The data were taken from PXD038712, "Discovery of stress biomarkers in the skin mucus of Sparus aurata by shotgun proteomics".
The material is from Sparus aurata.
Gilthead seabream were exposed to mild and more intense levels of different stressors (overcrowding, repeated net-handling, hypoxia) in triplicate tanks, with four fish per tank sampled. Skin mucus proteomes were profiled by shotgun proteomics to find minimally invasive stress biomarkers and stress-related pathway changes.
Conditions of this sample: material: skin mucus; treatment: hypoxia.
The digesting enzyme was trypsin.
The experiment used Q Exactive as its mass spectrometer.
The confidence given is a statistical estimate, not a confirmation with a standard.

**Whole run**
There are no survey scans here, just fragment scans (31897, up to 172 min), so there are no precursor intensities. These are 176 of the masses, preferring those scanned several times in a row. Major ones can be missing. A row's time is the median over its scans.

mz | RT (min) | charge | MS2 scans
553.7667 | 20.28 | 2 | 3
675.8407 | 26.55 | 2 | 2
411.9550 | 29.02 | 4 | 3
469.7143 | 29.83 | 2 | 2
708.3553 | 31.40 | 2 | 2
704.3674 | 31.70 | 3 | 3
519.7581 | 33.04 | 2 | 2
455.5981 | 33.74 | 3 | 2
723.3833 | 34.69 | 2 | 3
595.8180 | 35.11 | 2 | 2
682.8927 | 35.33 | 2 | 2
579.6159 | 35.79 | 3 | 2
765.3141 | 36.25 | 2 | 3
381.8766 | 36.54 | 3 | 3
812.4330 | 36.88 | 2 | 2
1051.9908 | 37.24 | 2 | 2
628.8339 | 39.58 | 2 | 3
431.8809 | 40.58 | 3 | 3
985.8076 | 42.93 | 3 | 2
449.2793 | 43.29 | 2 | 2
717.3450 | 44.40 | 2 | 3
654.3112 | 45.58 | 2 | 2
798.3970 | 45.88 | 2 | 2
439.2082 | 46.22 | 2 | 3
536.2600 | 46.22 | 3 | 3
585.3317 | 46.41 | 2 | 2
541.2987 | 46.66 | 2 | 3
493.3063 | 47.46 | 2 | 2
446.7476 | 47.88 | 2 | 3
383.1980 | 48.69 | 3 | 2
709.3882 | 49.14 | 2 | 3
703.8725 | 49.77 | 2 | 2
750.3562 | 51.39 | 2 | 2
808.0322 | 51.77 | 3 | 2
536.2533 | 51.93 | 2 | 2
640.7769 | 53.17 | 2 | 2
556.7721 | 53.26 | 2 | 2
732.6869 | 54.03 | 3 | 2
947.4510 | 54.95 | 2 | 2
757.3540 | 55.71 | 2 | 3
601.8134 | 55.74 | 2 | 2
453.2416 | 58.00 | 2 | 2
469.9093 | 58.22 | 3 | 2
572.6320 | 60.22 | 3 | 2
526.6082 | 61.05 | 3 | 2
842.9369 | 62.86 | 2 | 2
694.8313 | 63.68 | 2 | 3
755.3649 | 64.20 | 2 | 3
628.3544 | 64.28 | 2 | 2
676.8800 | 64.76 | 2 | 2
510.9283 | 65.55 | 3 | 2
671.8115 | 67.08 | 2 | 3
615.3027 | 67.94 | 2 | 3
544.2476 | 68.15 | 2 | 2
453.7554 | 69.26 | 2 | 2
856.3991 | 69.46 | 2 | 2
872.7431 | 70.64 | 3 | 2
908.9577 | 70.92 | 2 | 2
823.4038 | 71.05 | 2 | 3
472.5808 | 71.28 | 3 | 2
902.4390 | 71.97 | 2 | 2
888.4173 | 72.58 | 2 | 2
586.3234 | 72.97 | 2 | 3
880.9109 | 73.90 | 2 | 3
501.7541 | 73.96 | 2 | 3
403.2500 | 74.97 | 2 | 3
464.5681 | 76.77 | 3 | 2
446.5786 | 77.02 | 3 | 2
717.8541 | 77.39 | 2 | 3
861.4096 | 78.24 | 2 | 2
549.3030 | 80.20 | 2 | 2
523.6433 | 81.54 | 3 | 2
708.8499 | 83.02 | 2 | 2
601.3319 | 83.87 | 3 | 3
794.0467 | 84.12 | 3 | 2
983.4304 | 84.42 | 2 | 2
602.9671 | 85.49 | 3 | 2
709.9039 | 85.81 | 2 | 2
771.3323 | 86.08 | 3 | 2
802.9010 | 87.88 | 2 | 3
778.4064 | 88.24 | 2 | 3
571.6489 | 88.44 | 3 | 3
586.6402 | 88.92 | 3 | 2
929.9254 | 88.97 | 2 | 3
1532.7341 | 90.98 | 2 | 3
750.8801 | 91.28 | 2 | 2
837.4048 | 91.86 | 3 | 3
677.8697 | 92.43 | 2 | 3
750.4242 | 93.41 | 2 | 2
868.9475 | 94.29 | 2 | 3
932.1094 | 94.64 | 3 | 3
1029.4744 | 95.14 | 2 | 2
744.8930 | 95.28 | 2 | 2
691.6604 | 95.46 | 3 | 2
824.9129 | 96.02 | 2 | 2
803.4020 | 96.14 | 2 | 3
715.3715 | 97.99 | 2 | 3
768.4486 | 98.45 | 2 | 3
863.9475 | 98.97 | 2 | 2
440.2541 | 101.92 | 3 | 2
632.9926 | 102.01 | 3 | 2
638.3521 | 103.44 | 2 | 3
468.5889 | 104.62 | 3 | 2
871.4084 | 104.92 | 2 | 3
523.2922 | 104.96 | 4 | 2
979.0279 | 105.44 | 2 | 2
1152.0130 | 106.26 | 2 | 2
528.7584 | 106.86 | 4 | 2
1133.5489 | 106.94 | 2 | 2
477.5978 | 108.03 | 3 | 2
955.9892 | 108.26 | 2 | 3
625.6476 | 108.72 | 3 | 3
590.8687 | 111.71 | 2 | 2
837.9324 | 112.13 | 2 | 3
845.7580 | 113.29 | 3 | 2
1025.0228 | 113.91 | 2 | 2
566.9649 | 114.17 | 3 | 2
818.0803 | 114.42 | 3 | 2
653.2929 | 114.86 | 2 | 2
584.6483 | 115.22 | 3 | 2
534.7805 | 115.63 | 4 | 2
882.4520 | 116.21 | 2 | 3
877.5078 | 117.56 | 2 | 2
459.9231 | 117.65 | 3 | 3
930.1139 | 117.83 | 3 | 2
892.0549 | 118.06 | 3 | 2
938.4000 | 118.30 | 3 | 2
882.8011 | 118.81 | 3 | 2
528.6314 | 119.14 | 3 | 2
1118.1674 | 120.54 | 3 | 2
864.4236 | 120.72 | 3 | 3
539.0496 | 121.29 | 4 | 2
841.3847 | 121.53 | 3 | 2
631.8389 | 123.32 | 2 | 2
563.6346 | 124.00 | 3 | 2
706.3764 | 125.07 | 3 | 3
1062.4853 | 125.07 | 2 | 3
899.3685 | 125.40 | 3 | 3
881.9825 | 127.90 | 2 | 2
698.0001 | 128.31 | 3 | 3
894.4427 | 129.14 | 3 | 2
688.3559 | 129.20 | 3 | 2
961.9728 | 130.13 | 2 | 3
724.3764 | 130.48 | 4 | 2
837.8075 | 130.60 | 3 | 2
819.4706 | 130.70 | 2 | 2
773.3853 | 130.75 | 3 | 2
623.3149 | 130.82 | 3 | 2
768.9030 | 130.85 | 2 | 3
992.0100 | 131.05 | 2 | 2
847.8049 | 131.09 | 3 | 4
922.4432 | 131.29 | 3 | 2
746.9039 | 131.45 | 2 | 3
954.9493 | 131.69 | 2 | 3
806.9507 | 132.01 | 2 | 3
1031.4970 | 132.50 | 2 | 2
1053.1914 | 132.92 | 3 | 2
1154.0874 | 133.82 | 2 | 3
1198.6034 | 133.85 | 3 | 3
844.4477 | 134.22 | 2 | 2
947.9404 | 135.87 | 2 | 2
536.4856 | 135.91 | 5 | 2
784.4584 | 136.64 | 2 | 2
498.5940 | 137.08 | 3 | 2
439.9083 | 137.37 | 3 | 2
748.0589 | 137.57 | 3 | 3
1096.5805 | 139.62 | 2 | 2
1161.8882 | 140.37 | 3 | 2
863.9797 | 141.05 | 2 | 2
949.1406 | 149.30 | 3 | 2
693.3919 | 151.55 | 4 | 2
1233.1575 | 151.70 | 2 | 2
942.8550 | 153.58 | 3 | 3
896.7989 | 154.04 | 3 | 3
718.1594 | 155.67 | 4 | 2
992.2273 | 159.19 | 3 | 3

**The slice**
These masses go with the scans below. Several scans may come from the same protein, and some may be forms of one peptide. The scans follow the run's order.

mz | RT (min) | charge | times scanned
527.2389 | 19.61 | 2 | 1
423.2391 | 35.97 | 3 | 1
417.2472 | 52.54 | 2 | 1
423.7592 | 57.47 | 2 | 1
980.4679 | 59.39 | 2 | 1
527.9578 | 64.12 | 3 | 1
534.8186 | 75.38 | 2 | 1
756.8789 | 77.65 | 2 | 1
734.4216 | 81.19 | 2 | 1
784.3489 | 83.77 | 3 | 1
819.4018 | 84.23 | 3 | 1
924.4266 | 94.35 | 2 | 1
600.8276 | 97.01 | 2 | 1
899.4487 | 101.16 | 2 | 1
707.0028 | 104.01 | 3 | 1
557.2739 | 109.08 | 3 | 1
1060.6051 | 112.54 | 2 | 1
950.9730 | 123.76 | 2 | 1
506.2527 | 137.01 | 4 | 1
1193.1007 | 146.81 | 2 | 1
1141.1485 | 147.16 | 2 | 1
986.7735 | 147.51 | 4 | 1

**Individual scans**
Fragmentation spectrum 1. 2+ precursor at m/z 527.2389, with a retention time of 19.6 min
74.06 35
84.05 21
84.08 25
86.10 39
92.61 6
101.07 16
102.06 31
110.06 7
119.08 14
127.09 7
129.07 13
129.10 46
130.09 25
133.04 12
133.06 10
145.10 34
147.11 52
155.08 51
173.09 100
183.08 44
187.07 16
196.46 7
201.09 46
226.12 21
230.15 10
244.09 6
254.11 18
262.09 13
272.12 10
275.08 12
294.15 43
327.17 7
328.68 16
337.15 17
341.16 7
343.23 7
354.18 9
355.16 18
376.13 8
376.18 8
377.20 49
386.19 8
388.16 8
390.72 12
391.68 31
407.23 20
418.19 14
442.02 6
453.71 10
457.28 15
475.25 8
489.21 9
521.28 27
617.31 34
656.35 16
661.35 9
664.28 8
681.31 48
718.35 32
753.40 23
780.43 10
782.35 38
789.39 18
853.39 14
Peak labels:
147.11  y1
294.15  y2
407.23  y3
521.28  y4
681.31  y5
341.16  y5++
782.35  y6
391.68  y6++
853.39  y7
201.09  b2
272.12  b3
129.10  y1-H2O
130.09  y1-NH3
230.15  y2-CH4SO
343.23  y3-CH4SO
457.28  y4-CH4SO
617.31  y5-CH4SO
664.28  y5-NH3
718.35  y6-CH4SO
789.39  y7-CH4SO
418.19  y7-H2O++
453.71  y8-H2O++
183.08  b2-H2O
254.11  b3-H2O
355.16  b4-H2O
102.06  a1
173.09  a2
262.09  TC[Carbamidomethyl] internal
275.08  C[Carbamidomethyl]N internal
376.13  TC[Carbamidomethyl]N internal
388.16  C[Carbamidomethyl]NL internal
489.21  TC[Carbamidomethyl]NL internal
74.06  imm T
84.05  imm E-H2O
84.08  imm K-NH3
86.10  imm L/I
133.04  imm C(cam)
Peptide candidates:
1. EAATC[Carbamidomethyl]NLM[Oxidation]K [near certain]

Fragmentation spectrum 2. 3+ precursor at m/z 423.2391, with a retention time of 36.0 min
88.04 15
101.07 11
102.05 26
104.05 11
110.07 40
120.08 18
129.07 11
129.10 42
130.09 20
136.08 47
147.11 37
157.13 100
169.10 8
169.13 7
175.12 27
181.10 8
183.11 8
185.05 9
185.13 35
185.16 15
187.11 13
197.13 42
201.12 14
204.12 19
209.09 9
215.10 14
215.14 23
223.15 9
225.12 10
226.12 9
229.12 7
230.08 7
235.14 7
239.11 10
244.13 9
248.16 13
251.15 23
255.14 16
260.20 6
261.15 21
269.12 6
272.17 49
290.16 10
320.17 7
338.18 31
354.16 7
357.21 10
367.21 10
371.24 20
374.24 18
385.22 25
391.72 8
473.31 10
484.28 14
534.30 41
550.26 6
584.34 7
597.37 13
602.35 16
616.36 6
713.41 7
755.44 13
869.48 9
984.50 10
Peak labels:
147.11  y1
248.16  y2
385.22  y3
484.28  y4
597.37  y5
755.44  y7
869.48  y8
984.50  y9
185.13  b2
129.10  y1-H2O
130.09  y1-NH3
367.21  y3-H2O
157.13  a2
320.17  VHT-H2O internal
338.18  VHT internal
88.04  imm D
110.07  imm H
Peptide candidates:
1. ALVDNGTLVHTK [near certain]

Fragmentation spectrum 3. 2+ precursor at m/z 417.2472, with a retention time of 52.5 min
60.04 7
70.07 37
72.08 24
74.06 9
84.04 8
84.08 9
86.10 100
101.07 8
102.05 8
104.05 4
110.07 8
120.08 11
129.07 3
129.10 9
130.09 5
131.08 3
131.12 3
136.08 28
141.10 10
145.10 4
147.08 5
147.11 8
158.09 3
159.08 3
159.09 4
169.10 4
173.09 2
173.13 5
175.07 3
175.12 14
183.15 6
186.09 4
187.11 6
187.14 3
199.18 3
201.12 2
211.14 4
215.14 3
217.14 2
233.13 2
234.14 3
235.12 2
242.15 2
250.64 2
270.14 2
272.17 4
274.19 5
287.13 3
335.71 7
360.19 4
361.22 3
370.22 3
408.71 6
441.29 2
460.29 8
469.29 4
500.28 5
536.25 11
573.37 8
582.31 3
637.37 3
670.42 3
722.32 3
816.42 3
Peak labels:
175.12  y1
274.19  y2
361.22  y3
460.29  y4
573.37  y5
670.42  y6
335.71  y6++
158.09  y1-NH3
233.13  a2
169.10  VS-H2O internal
183.15  PL-CO internal
187.11  VS internal
211.14  PL internal
60.04  imm S
70.07  imm P
72.08  imm V
86.10  imm L/I
136.08  imm Y
Peptide candidates:
1. YPLVSVR [near certain]

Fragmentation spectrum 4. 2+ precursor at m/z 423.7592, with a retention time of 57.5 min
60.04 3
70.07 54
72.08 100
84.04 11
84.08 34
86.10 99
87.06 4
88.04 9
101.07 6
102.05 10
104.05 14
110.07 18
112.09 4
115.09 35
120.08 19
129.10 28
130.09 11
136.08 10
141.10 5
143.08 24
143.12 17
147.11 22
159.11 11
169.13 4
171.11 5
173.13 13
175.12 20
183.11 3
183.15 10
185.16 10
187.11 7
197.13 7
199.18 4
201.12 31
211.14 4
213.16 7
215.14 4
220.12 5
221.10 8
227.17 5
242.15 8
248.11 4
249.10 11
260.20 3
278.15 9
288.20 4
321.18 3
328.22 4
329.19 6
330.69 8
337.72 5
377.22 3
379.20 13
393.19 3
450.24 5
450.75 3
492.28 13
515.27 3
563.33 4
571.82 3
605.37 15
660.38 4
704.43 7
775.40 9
Peak labels:
147.11  y1
278.15  y2
379.20  y3
492.28  y4
605.37  y5
704.43  y6
143.08  b2
242.15  b3
129.10  y1-H2O
130.09  y1-NH3
115.09  a2
143.12  AV-CO internal
171.11  AV internal
185.16  VL-CO internal
197.13  LT-H2O internal
199.18  LL-CO internal
213.16  VL internal
215.14  LT internal
227.17  LL internal
328.22  LLT internal
72.08  imm V
84.08  imm K-NH3
86.10  imm L/I
104.05  imm M
Peptide candidates:
1. AAVLLTMK [near certain]

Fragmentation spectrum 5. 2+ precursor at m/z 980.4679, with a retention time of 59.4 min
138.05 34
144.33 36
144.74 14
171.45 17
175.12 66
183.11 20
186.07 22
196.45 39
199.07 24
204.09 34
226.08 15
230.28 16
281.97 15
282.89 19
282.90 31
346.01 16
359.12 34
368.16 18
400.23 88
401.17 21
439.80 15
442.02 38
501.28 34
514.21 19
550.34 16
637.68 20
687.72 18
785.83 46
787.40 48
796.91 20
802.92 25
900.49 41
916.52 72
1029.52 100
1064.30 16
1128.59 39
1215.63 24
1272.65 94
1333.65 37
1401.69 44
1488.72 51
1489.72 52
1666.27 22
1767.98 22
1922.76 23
Peak labels:
175.12  y1
400.23  y3
501.28  y4
787.40  y7
900.49  y8
1029.52  y9
1128.59  y10
1215.63  y11
1272.65  y12
1401.69  y13
1488.72  y14
401.17  b4
359.12  GDDA internal
1489.72  y14 isotope
Peptide candidates:
1. IGDDASEGSVELSQATPQR [near certain]

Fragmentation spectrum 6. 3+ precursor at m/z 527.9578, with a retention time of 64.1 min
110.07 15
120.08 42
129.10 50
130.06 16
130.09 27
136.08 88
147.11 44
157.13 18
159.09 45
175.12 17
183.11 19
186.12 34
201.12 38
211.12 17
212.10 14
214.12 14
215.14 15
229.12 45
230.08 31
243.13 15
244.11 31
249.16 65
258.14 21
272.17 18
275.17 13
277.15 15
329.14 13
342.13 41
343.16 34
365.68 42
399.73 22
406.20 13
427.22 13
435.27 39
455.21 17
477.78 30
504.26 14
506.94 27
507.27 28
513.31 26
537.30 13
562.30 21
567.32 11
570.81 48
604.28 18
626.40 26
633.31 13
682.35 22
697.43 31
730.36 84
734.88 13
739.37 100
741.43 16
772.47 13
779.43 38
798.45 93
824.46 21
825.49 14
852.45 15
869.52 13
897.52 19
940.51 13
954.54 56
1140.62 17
Peak labels:
147.11  y1
741.43  y7
798.45  y8
399.73  y8++
897.52  y9
954.54  y10
477.78  y10++
1140.62  y11
570.81  y11++
734.88  y14++
229.12  b2
343.16  b3
129.10  y1-H2O
130.09  y1-NH3
562.30  y11-NH3++
201.12  a2
214.12  GVG internal
329.14  DNV internal
159.09  imm W
Peptide candidates:
1. LDNVWGVGGGQRPVK [very likely]

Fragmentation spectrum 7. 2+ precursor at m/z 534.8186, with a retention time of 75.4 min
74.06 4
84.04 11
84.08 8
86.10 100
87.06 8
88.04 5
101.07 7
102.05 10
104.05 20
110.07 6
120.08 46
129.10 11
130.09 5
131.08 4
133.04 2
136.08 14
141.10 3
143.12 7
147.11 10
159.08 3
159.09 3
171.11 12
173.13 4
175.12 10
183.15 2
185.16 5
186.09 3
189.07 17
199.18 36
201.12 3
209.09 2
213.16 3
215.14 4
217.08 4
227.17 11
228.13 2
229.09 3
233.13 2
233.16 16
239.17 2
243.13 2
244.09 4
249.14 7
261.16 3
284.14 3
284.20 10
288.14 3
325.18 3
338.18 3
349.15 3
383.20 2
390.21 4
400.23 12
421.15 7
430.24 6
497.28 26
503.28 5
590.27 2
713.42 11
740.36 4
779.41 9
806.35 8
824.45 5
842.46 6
Peak labels:
147.11  y1
503.28  y4
713.42  y6
842.46  y7
227.17  b2
129.10  y1-H2O
130.09  y1-NH3
824.45  y7-H2O
199.18  a2
325.18  PIN internal
84.04  imm E-H2O
84.08  imm K-NH3
86.10  imm L/I
87.06  imm N
102.05  imm E
Peptide candidates:
1. LIEPINLEK [very likely]

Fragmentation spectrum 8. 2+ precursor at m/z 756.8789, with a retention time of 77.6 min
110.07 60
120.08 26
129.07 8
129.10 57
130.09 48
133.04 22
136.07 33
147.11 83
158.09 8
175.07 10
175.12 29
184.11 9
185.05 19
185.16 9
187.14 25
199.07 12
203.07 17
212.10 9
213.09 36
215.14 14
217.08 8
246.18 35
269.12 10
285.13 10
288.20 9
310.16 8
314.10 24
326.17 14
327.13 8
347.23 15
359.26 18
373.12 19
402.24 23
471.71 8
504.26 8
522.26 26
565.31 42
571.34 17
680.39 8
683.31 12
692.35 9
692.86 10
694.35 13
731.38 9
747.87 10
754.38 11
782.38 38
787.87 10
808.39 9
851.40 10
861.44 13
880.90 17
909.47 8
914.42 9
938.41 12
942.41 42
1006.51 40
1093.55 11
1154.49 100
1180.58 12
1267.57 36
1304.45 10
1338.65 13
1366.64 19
Peak labels:
147.11  y1
246.18  y2
359.26  y3
571.34  y5
731.38  y6
692.35  y11++
683.31  b5
782.38  b6
942.41  b7
471.71  b7++
1154.49  b9
1267.57  b10
1366.64  b11
129.10  y1-H2O
130.09  y1-NH3
269.12  b2-NH3
754.38  a6
914.42  a7
1338.65  a11
747.87  precursor-H2O++
213.09  PD internal
326.17  PDL internal
373.12  C[Carbamidomethyl]PD internal
120.08  imm F
133.04  imm C(cam)
136.07  imm Y
692.86  y11++ isotope
Peptide candidates:
1. ERFSYVC[Carbamidomethyl]PDLVK [near certain]

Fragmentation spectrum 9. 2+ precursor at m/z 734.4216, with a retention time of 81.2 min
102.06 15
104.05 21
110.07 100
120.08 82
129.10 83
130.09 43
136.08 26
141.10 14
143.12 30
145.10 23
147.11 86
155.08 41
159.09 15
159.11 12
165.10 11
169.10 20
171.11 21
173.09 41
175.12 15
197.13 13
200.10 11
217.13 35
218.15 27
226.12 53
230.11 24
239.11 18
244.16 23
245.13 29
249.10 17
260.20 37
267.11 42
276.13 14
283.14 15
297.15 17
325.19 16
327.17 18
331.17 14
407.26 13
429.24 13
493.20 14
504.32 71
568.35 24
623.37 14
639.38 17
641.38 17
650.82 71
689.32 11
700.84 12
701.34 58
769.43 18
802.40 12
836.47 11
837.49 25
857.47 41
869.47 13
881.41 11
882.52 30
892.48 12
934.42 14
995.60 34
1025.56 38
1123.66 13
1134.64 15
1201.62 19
Peak labels:
147.11  y1
260.20  y2
407.26  y3
504.32  y4
641.38  y5
769.43  y6
882.52  y7
995.60  y8
1123.66  y9
173.09  b2
129.10  y1-H2O
130.09  y1-NH3
155.08  b2-H2O
226.12  b3-H2O
327.17  b4-H2O
145.10  a2
217.13  PF-CO internal
230.11  TQ internal
245.13  PF internal
110.07  imm H
120.08  imm F
Peptide candidates:
1. ATATQLLQHPFIK [near certain]

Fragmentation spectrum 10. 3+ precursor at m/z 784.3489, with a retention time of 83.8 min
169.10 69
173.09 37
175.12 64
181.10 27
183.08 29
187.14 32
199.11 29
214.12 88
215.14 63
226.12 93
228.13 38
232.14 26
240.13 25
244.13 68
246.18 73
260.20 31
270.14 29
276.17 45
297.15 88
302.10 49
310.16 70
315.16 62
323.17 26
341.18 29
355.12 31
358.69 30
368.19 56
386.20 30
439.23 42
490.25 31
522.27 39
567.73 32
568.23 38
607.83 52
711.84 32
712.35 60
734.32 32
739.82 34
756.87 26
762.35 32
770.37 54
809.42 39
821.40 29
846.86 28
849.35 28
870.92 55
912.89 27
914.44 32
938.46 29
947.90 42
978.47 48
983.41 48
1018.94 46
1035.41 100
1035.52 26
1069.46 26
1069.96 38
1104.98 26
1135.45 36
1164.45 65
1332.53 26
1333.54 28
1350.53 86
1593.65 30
Peak labels:
246.18  y2
490.25  y4
734.32  y6
849.35  y7
1035.41  y9
1164.45  y10
1350.53  y11
739.82  y12++
1593.65  y13
846.86  y14++
947.90  y16++
983.41  y17++
1018.94  y18++
1069.46  y19++
1104.98  y20++
214.12  b3
315.16  b4
386.20  b5
297.15  b4-H2O
368.19  b5-H2O
439.23  b6-H2O
226.12  AAT-H2O internal
244.13  AAT internal
302.10  GED internal
1069.96  y19++ isotope
Peptide candidates:
1. AAATAAAMVDKWEGEDEDEDVK [near certain]

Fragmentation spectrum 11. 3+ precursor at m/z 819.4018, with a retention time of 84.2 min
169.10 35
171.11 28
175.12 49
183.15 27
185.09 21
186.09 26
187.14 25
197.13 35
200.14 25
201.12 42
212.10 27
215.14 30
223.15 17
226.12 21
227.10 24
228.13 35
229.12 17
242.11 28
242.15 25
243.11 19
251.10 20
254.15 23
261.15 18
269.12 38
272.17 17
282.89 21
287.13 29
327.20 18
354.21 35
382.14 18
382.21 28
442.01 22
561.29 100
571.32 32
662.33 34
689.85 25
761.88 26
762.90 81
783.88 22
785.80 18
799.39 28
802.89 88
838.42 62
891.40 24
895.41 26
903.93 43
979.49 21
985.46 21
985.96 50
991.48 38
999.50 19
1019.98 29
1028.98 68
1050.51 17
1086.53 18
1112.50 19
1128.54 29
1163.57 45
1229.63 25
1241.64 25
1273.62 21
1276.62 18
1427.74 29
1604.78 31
Peak labels:
561.29  y5
662.33  y6
799.39  y7
999.50  y9
1128.54  y10
1241.64  y11
689.85  y12++
1604.78  y14
802.89  y14++
838.42  y15++
903.93  y16++
985.46  y17++
1028.98  y18++
186.09  b3
287.13  b4
895.41  y16-NH3++
1019.98  y18-H2O++
269.12  b4-H2O
382.21  b5-H2O
382.14  SYM internal
985.96  y17++ isotope
Peptide candidates:
1. GAGTLSYMAPEHLESIHTPSTEK [very likely]

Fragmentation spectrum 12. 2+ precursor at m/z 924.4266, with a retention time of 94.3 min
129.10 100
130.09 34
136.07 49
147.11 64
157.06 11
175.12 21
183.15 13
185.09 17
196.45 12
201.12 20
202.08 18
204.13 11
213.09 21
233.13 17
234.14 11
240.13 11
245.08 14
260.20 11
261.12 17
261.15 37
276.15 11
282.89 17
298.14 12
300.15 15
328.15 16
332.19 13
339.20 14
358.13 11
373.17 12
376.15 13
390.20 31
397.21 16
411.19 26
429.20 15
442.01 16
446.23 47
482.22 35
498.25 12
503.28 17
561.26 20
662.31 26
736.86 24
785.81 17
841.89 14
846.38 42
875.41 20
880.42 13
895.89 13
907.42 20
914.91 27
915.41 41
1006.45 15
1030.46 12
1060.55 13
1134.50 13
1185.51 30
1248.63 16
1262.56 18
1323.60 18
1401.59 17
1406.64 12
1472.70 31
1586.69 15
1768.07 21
Peak labels:
147.11  y1
397.21  y3
498.25  y4
875.41  y7
1006.45  y8
1134.50  y9
1262.56  y10
1472.70  y12
736.86  y12++
202.08  b2
376.15  b4
129.10  y1-H2O
130.09  y1-NH3
358.13  b4-H2O
339.20  PLQ internal
136.07  imm Y
Peptide candidates:
1. SNSSPLQQMTFETSYK [near certain]

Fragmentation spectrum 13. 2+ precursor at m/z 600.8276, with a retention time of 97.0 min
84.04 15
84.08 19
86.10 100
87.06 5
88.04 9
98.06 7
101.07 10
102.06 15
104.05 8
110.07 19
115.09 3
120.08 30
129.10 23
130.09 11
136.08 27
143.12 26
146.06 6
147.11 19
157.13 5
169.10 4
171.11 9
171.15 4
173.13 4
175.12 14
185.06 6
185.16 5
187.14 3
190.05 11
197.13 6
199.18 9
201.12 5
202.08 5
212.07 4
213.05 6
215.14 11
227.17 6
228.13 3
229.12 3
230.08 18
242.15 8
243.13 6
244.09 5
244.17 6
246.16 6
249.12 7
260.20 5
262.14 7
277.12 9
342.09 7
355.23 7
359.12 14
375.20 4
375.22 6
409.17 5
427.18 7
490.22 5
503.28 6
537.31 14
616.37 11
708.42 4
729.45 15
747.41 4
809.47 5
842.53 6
Peak labels:
147.11  y1
262.14  y2
375.22  y3
503.28  y4
616.37  y5
729.45  y6
842.53  y7
230.08  b2
359.12  b3
129.10  y1-H2O
130.09  y1-NH3
212.07  b2-H2O
213.05  b2-NH3
342.09  b3-NH3
88.04  a1
202.08  a2
355.23  LLQ internal
84.04  imm E-H2O
84.08  imm K-NH3
86.10  imm L/I
87.06  imm N
101.07  imm Q
102.06  imm E
Peptide candidates:
1. DNEILLQIDK [near certain]

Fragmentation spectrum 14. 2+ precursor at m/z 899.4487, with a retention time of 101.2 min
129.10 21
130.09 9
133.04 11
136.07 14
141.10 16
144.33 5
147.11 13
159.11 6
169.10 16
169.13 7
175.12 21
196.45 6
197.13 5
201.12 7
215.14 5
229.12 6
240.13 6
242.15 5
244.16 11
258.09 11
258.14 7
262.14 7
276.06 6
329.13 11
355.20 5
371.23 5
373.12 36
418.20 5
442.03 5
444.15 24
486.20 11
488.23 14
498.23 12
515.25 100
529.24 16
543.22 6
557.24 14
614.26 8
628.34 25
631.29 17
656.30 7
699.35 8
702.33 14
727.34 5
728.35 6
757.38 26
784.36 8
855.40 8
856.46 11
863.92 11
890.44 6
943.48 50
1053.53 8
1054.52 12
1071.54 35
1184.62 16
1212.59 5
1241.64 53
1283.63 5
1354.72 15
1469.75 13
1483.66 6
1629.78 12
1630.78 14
Peak labels:
175.12  y1
418.20  y4
515.25  y5
628.34  y6
757.38  y7
943.48  y9
1071.54  y10
1184.62  y11
1241.64  y12
1354.72  y13
1469.75  y14
1629.78  y15
863.92  y16++
169.10  b2
329.13  b3
444.15  b4
557.24  b5
614.26  b6
727.34  b7
855.40  b8
1283.63  b12
498.23  y5-NH3
1053.53  y10-H2O
1054.52  y10-NH3
141.10  a2
529.24  a5
699.35  a7
890.44  precursor-H2O++
201.12  DL-CO internal
229.12  DL internal
242.15  LQ internal
258.09  PC[Carbamidomethyl] internal
276.06  C[Carbamidomethyl]D internal
373.12  PC[Carbamidomethyl]D internal
486.20  PC[Carbamidomethyl]DL internal
543.22  PC[Carbamidomethyl]DLG internal
656.30  PC[Carbamidomethyl]DLGL internal
133.04  imm C(cam)
1630.78  y15 isotope
Peptide candidates:
1. APC[Carbamidomethyl]DLGLQSVEIPGGER [very likely]

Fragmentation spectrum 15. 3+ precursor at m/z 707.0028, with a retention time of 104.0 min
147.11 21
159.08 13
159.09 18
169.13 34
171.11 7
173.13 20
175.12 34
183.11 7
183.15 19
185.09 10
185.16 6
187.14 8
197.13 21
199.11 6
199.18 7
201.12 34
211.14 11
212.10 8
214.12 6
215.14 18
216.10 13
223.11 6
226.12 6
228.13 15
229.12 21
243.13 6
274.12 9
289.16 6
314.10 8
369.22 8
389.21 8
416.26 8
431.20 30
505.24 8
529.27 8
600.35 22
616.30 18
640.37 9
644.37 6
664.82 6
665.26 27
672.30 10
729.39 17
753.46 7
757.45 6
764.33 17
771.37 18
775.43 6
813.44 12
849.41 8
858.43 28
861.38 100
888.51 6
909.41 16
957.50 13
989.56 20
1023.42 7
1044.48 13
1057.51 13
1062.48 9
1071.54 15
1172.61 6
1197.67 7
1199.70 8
Peak labels:
175.12  y1
289.16  y2
505.24  y4
665.26  y5
764.33  y6
861.38  y7
431.20  y7++
1057.51  y9
672.30  b7
771.37  b8
1062.48  b11
1044.48  b11-H2O
Peptide candidates:
1. MGPTGEVVFGSPVPVC[Carbamidomethyl]SENR [very likely]

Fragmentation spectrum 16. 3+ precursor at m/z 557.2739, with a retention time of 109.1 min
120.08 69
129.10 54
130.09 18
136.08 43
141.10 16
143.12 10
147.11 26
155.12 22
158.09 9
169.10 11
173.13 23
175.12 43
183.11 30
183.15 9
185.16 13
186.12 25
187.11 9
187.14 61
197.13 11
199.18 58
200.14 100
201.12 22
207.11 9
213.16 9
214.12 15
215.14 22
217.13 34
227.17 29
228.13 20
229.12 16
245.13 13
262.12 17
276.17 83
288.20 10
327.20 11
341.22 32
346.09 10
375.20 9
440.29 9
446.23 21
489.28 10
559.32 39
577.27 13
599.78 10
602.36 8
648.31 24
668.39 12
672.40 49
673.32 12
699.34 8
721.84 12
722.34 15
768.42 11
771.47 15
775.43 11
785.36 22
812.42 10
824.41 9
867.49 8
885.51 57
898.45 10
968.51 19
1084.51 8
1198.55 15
Peak labels:
175.12  y1
276.17  y2
577.27  y4
648.31  y5
785.36  y6
898.45  y7
1084.51  y9
1198.55  y10
599.78  y10++
673.32  y11++
721.84  y12++
228.13  b2
158.09  y1-NH3
200.14  a2
120.08  imm F
722.34  y12++ isotope
Peptide candidates:
1. NLPFNGELHAWDTR [near certain]
Probably mixed in: LLNVLLAAER [z=2] - b2 227.17, b3 341.22, y3 375.20, b4 440.29, y4 446.23, y5 559.32, y6 672.40, y7 771.47, y8 885.51

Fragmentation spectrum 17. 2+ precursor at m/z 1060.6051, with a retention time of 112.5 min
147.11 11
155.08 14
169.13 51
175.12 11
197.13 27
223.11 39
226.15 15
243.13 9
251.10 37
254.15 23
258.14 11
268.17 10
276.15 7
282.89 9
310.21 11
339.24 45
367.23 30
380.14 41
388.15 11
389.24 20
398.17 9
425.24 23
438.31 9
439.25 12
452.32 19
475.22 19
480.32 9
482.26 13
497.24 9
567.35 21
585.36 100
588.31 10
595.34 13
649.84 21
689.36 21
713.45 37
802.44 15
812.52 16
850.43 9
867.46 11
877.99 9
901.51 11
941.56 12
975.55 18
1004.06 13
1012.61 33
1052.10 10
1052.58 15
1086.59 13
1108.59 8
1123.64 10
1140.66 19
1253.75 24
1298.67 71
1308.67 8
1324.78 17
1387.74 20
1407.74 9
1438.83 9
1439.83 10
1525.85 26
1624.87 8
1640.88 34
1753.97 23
Peak labels:
147.11  y1
276.15  y2
389.24  y3
585.36  y5
713.45  y6
812.52  y7
941.56  y8
1012.61  y9
1140.66  y10
1253.75  y11
1324.78  y12
1438.83  y13
1525.85  y14
1640.88  y15
1753.97  y16
975.55  y18++
1004.06  y19++
268.17  b3
367.23  b4
480.32  b5
595.34  b6
867.46  b9
1108.59  b11
1308.67  b13
1407.74  b14
258.14  y2-H2O
567.35  y5-H2O
1123.64  y10-NH3
850.43  b9-NH3
339.24  a4
452.32  a5
1052.10  precursor-NH3++
155.08  GP internal
169.13  PV-CO internal
197.13  PV internal
226.15  KP internal
243.13  LE internal
254.15  GPV internal
310.21  PVL internal
388.15  DSNA internal
425.24  PVLD internal
438.31  KPVL internal
439.25  PVLE internal
1439.83  y13 isotope
Peptide candidates:
1. IGPVLDSNALQAEVKPVLEK [near certain]

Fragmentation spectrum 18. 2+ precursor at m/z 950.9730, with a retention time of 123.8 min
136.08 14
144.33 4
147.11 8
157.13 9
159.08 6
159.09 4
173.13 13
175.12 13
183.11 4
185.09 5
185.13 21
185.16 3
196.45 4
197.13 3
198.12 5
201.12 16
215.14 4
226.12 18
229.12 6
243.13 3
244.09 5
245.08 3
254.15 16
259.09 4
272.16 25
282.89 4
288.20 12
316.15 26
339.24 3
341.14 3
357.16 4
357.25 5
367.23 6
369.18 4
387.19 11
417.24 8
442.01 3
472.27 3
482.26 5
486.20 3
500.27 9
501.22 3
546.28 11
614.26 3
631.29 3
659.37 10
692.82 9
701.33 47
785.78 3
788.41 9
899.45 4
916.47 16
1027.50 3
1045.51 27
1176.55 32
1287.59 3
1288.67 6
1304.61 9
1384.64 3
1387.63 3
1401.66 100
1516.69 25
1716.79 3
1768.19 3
Peak labels:
175.12  y1
288.20  y2
417.24  y3
546.28  y4
659.37  y5
788.41  y6
916.47  y7
1045.51  y8
1176.55  y9
1304.61  y10
1401.66  y11
701.33  y11++
1516.69  y12
1716.79  y14
185.13  b2
272.16  b3
500.27  b5
899.45  y7-NH3
1027.50  y8-H2O
1384.64  y11-NH3
692.82  y11-NH3++
254.15  b3-H2O
367.23  b4-H2O
482.26  b5-H2O
157.13  a2
472.27  a5
159.08  AS internal
173.13  SL-CO internal
183.11  SL-H2O internal
198.12  PQ-CO internal
201.12  SL internal
215.14  EI-CO internal
226.12  PQ internal
229.12  LD internal
243.13  EI internal
259.09  EE internal
316.15  SLD internal
341.14  DPQ internal
357.16  PQM internal
387.19  ASLD internal
486.20  PQME internal
501.22  EIEE internal
614.26  PQMEQ internal
Peptide candidates:
1. LASLDPQMEQEIEEIR [near certain]

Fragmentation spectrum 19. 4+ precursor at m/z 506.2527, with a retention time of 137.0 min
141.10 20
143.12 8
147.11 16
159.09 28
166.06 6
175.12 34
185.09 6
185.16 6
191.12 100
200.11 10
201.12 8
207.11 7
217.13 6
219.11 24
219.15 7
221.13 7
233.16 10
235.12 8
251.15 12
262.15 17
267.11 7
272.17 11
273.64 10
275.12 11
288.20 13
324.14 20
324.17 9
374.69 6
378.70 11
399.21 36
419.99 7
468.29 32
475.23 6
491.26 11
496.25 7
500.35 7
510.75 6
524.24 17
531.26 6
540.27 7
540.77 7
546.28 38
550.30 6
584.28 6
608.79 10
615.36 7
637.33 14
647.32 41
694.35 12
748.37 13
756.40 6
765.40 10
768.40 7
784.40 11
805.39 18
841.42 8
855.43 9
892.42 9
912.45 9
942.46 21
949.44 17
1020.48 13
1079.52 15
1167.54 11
Peak labels:
175.12  y1
262.15  y2
399.21  y3
200.11  y3++
546.28  y4
273.64  y4++
647.32  y5
324.17  y5++
748.37  y6
374.69  y6++
805.39  y7
892.42  y8
949.44  y9
475.23  y9++
1020.48  y10
510.75  y10++
1167.54  y11
584.28  y11++
219.11  b2
855.43  b8
191.12  a2
251.15  HL internal
267.11  EH internal
Peptide candidates:
1. AFSGLEHLFAGSGTTFHSR [near certain]

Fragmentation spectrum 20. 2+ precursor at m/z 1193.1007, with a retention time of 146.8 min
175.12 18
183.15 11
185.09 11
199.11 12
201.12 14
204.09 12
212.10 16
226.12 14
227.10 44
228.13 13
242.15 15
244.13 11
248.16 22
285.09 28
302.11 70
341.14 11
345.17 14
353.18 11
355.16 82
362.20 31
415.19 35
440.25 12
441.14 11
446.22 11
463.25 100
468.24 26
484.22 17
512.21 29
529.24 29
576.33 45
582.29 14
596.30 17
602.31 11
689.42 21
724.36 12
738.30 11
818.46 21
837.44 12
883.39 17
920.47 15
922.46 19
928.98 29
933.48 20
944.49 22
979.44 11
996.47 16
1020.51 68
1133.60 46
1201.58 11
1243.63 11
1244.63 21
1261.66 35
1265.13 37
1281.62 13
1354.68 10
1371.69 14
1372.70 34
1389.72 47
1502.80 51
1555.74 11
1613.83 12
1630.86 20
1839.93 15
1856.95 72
Peak labels:
248.16  y2
362.20  y3
463.25  y4
576.33  y5
689.42  y6
818.46  y7
933.48  y8
1020.51  y9
1133.60  y10
1261.66  y11
1389.72  y12
1502.80  y13
1630.86  y14
1856.95  y16
928.98  y16++
302.11  b2
415.19  b3
529.24  b4
883.39  b7
996.47  b8
345.17  y3-NH3
446.22  y4-NH3
1244.63  y11-NH3
1371.69  y12-H2O
1372.70  y12-NH3
1613.83  y14-NH3
1839.93  y16-NH3
512.21  b4-NH3
738.30  b6-NH3
979.44  b8-NH3
199.11  PE-CO internal
201.12  LS internal
212.10  NP internal
227.10  PE internal
228.13  LN internal
242.15  QI internal
341.14  NPE internal
355.16  PEQ internal
468.24  PEQI internal
596.30  PEQIQ internal
724.36  PEQIQQ internal
Peptide candidates:
1. WDLNPEQIQQLSDELITNTK [near certain]

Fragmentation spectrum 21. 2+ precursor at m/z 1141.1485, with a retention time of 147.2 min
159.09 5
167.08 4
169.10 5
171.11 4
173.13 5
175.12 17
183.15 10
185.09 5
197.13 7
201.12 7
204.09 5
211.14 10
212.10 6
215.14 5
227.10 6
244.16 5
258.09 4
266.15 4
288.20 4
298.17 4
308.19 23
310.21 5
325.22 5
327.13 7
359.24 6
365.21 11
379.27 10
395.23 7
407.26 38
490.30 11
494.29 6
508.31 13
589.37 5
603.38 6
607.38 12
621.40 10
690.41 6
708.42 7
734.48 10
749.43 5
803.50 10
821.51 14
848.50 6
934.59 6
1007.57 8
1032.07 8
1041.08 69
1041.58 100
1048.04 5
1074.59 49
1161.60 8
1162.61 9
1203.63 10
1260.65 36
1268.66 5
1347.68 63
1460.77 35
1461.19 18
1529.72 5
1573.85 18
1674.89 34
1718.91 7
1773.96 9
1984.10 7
Peak labels:
175.12  y1
288.20  y2
359.24  y3
749.43  y6
848.50  y7
1074.59  y9
1203.63  y10
1260.65  y11
1347.68  y12
1460.77  y13
1573.85  y14
1674.89  y15
1773.96  y16
1984.10  y18
1041.08  y19++
201.12  b2
298.17  b3
395.23  b4
508.31  b5
607.38  b6
708.42  b7
821.51  b8
934.59  b9
1032.07  y19-H2O++
490.30  b5-H2O
589.37  b6-H2O
690.41  b7-H2O
803.50  b8-H2O
173.13  a2
167.08  SP-H2O internal
171.11  VA internal
183.15  PL-CO internal
185.09  SP internal
197.13  TL-H2O internal
211.14  PL internal
215.14  TL internal
227.10  EP internal
308.19  PPL internal
310.21  PLV internal
407.26  PPLV internal
621.40  PPLVTL internal
1041.58  y19++ isotope
Peptide candidates:
1. LSPPLVTLLSGEPEVQYVALR [near certain]

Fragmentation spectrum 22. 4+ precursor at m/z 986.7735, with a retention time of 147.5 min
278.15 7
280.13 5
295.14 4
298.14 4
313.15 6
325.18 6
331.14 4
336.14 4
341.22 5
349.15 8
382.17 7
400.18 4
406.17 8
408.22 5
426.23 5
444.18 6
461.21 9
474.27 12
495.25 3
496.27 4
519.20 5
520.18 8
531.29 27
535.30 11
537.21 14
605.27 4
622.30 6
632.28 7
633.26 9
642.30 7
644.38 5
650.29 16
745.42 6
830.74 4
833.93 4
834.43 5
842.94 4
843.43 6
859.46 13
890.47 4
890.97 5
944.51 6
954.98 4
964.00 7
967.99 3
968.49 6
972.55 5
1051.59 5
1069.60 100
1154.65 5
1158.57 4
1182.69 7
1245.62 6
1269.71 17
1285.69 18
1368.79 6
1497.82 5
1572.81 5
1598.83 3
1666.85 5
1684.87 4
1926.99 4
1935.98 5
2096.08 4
Peak labels:
278.15  y2
474.27  y4
531.29  y5
644.38  y6
745.42  y7
859.46  y8
972.55  y9
1069.60  y10
535.30  y10++
1182.69  y11
1269.71  y12
1368.79  y13
1497.82  y14
349.15  b3
406.17  b4
537.21  b5
650.29  b6
967.99  b18++
1051.59  y10-H2O
331.14  b3-H2O
519.20  b5-H2O
520.18  b5-NH3
632.28  b6-H2O
633.26  b6-NH3
1158.57  b22-H2O++
622.30  a6
295.14  PSQ-H2O internal
313.15  PSQ internal
325.18  PIN internal
336.14  FGM internal
400.18  PSQS internal
426.23  PINT internal
496.27  PTSPL internal
642.30  PSQSIE internal
968.49  b18++ isotope
Peptide candidates:
1. NSFGMIPTSPLPIHTPLMPSQSIEVSLPINTIGPVMK [very likely]

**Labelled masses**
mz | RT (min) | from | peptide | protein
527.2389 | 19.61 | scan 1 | EAATC[Carbamidomethyl]NLM[Oxidation]K | PPP2R1B
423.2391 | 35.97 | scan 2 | ALVDNGTLVHTK | Histone H1 (A0A671VCQ7)
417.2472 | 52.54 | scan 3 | YPLVSVR | FLAD1
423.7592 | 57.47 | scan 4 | AAVLLTMK | pdcd4a
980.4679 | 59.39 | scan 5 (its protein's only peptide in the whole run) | IGDDASEGSVELSQATPQR | si:dkey-17m8.1 (rests on one peptide)
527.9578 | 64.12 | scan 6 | LDNVWGVGGGQRPVK | pdcd4a
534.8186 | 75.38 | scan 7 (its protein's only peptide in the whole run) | LIEPINLEK | NAPG (rests on one peptide)
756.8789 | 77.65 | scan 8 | ERFSYVC[Carbamidomethyl]PDLVK | Uncharacterized protein (A0A671WX96)
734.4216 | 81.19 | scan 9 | ATATQLLQHPFIK | non-specific serine/threonine protein kinase (A0A671UER4)
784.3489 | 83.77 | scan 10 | AAATAAAMVDKWEGEDEDEDVK | EIF3J
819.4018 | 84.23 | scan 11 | GAGTLSYMAPEHLESIHTPSTEK | ripk1l
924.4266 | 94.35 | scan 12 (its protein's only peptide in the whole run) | SNSSPLQQMTFETSYK | POLR1A (rests on one peptide)
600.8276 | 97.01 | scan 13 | DNEILLQIDK | TBC1D13
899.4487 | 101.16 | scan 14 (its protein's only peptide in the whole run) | APC[Carbamidomethyl]DLGLQSVEIPGGER | ACSL1 (rests on one peptide)
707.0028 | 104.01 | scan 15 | MGPTGEVVFGSPVPVC[Carbamidomethyl]SENR | THOP1
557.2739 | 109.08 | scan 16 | NLPFNGELHAWDTR | THOP1
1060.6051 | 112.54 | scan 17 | IGPVLDSNALQAEVKPVLEK | PPP2R1B
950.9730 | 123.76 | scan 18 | LASLDPQMEQEIEEIR | non-specific serine/threonine protein kinase (A0A671UER4)
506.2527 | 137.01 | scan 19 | AFSGLEHLFAGSGTTFHSR | FLAD1
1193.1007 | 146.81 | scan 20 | WDLNPEQIQQLSDELITNTK | THOP1
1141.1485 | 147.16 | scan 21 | LSPPLVTLLSGEPEVQYVALR | AP2B1
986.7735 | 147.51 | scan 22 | NSFGMIPTSPLPIHTPLMPSQSIEVSLPINTIGPVMK | AP2B1

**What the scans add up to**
- Scans 1 and 17: 2 peptides of Protein phosphatase 2, regulatory subunit A, beta b (PPP2R1B, A0A671WJ40). These scans cover residues 460-468 and 547-566 of its 589 residues.
- Scans 3 and 19: 2 peptides of FAD synthase (FLAD1, A0A671W929). These scans cover residues 220-226 and 241-259 of its 564 residues.
- Scans 4 and 6: 2 peptides of Programmed cell death protein 4 (pdcd4a, A0A671X7B3). These scans cover residues 300-307 and 313-327 of its 468 residues.
- Scans 9 and 18: 2 peptides of non-specific serine/threonine protein kinase (LOC115583233, A0A671UER4). These scans cover residues 273-285 and 459-474 of its 498 residues.
- Scans 15, 16 and 20: 3 peptides of Thimet oligopeptidase (THOP1, A0A671VJU2). These scans cover residues 35-54, 57-76 and 355-368 of its 719 residues.
- Scans 21 and 22: 2 peptides of AP complex subunit beta (AP2B1, A0A671WDN0). These scans cover residues 284-304 and 776-812 of its 953 residues.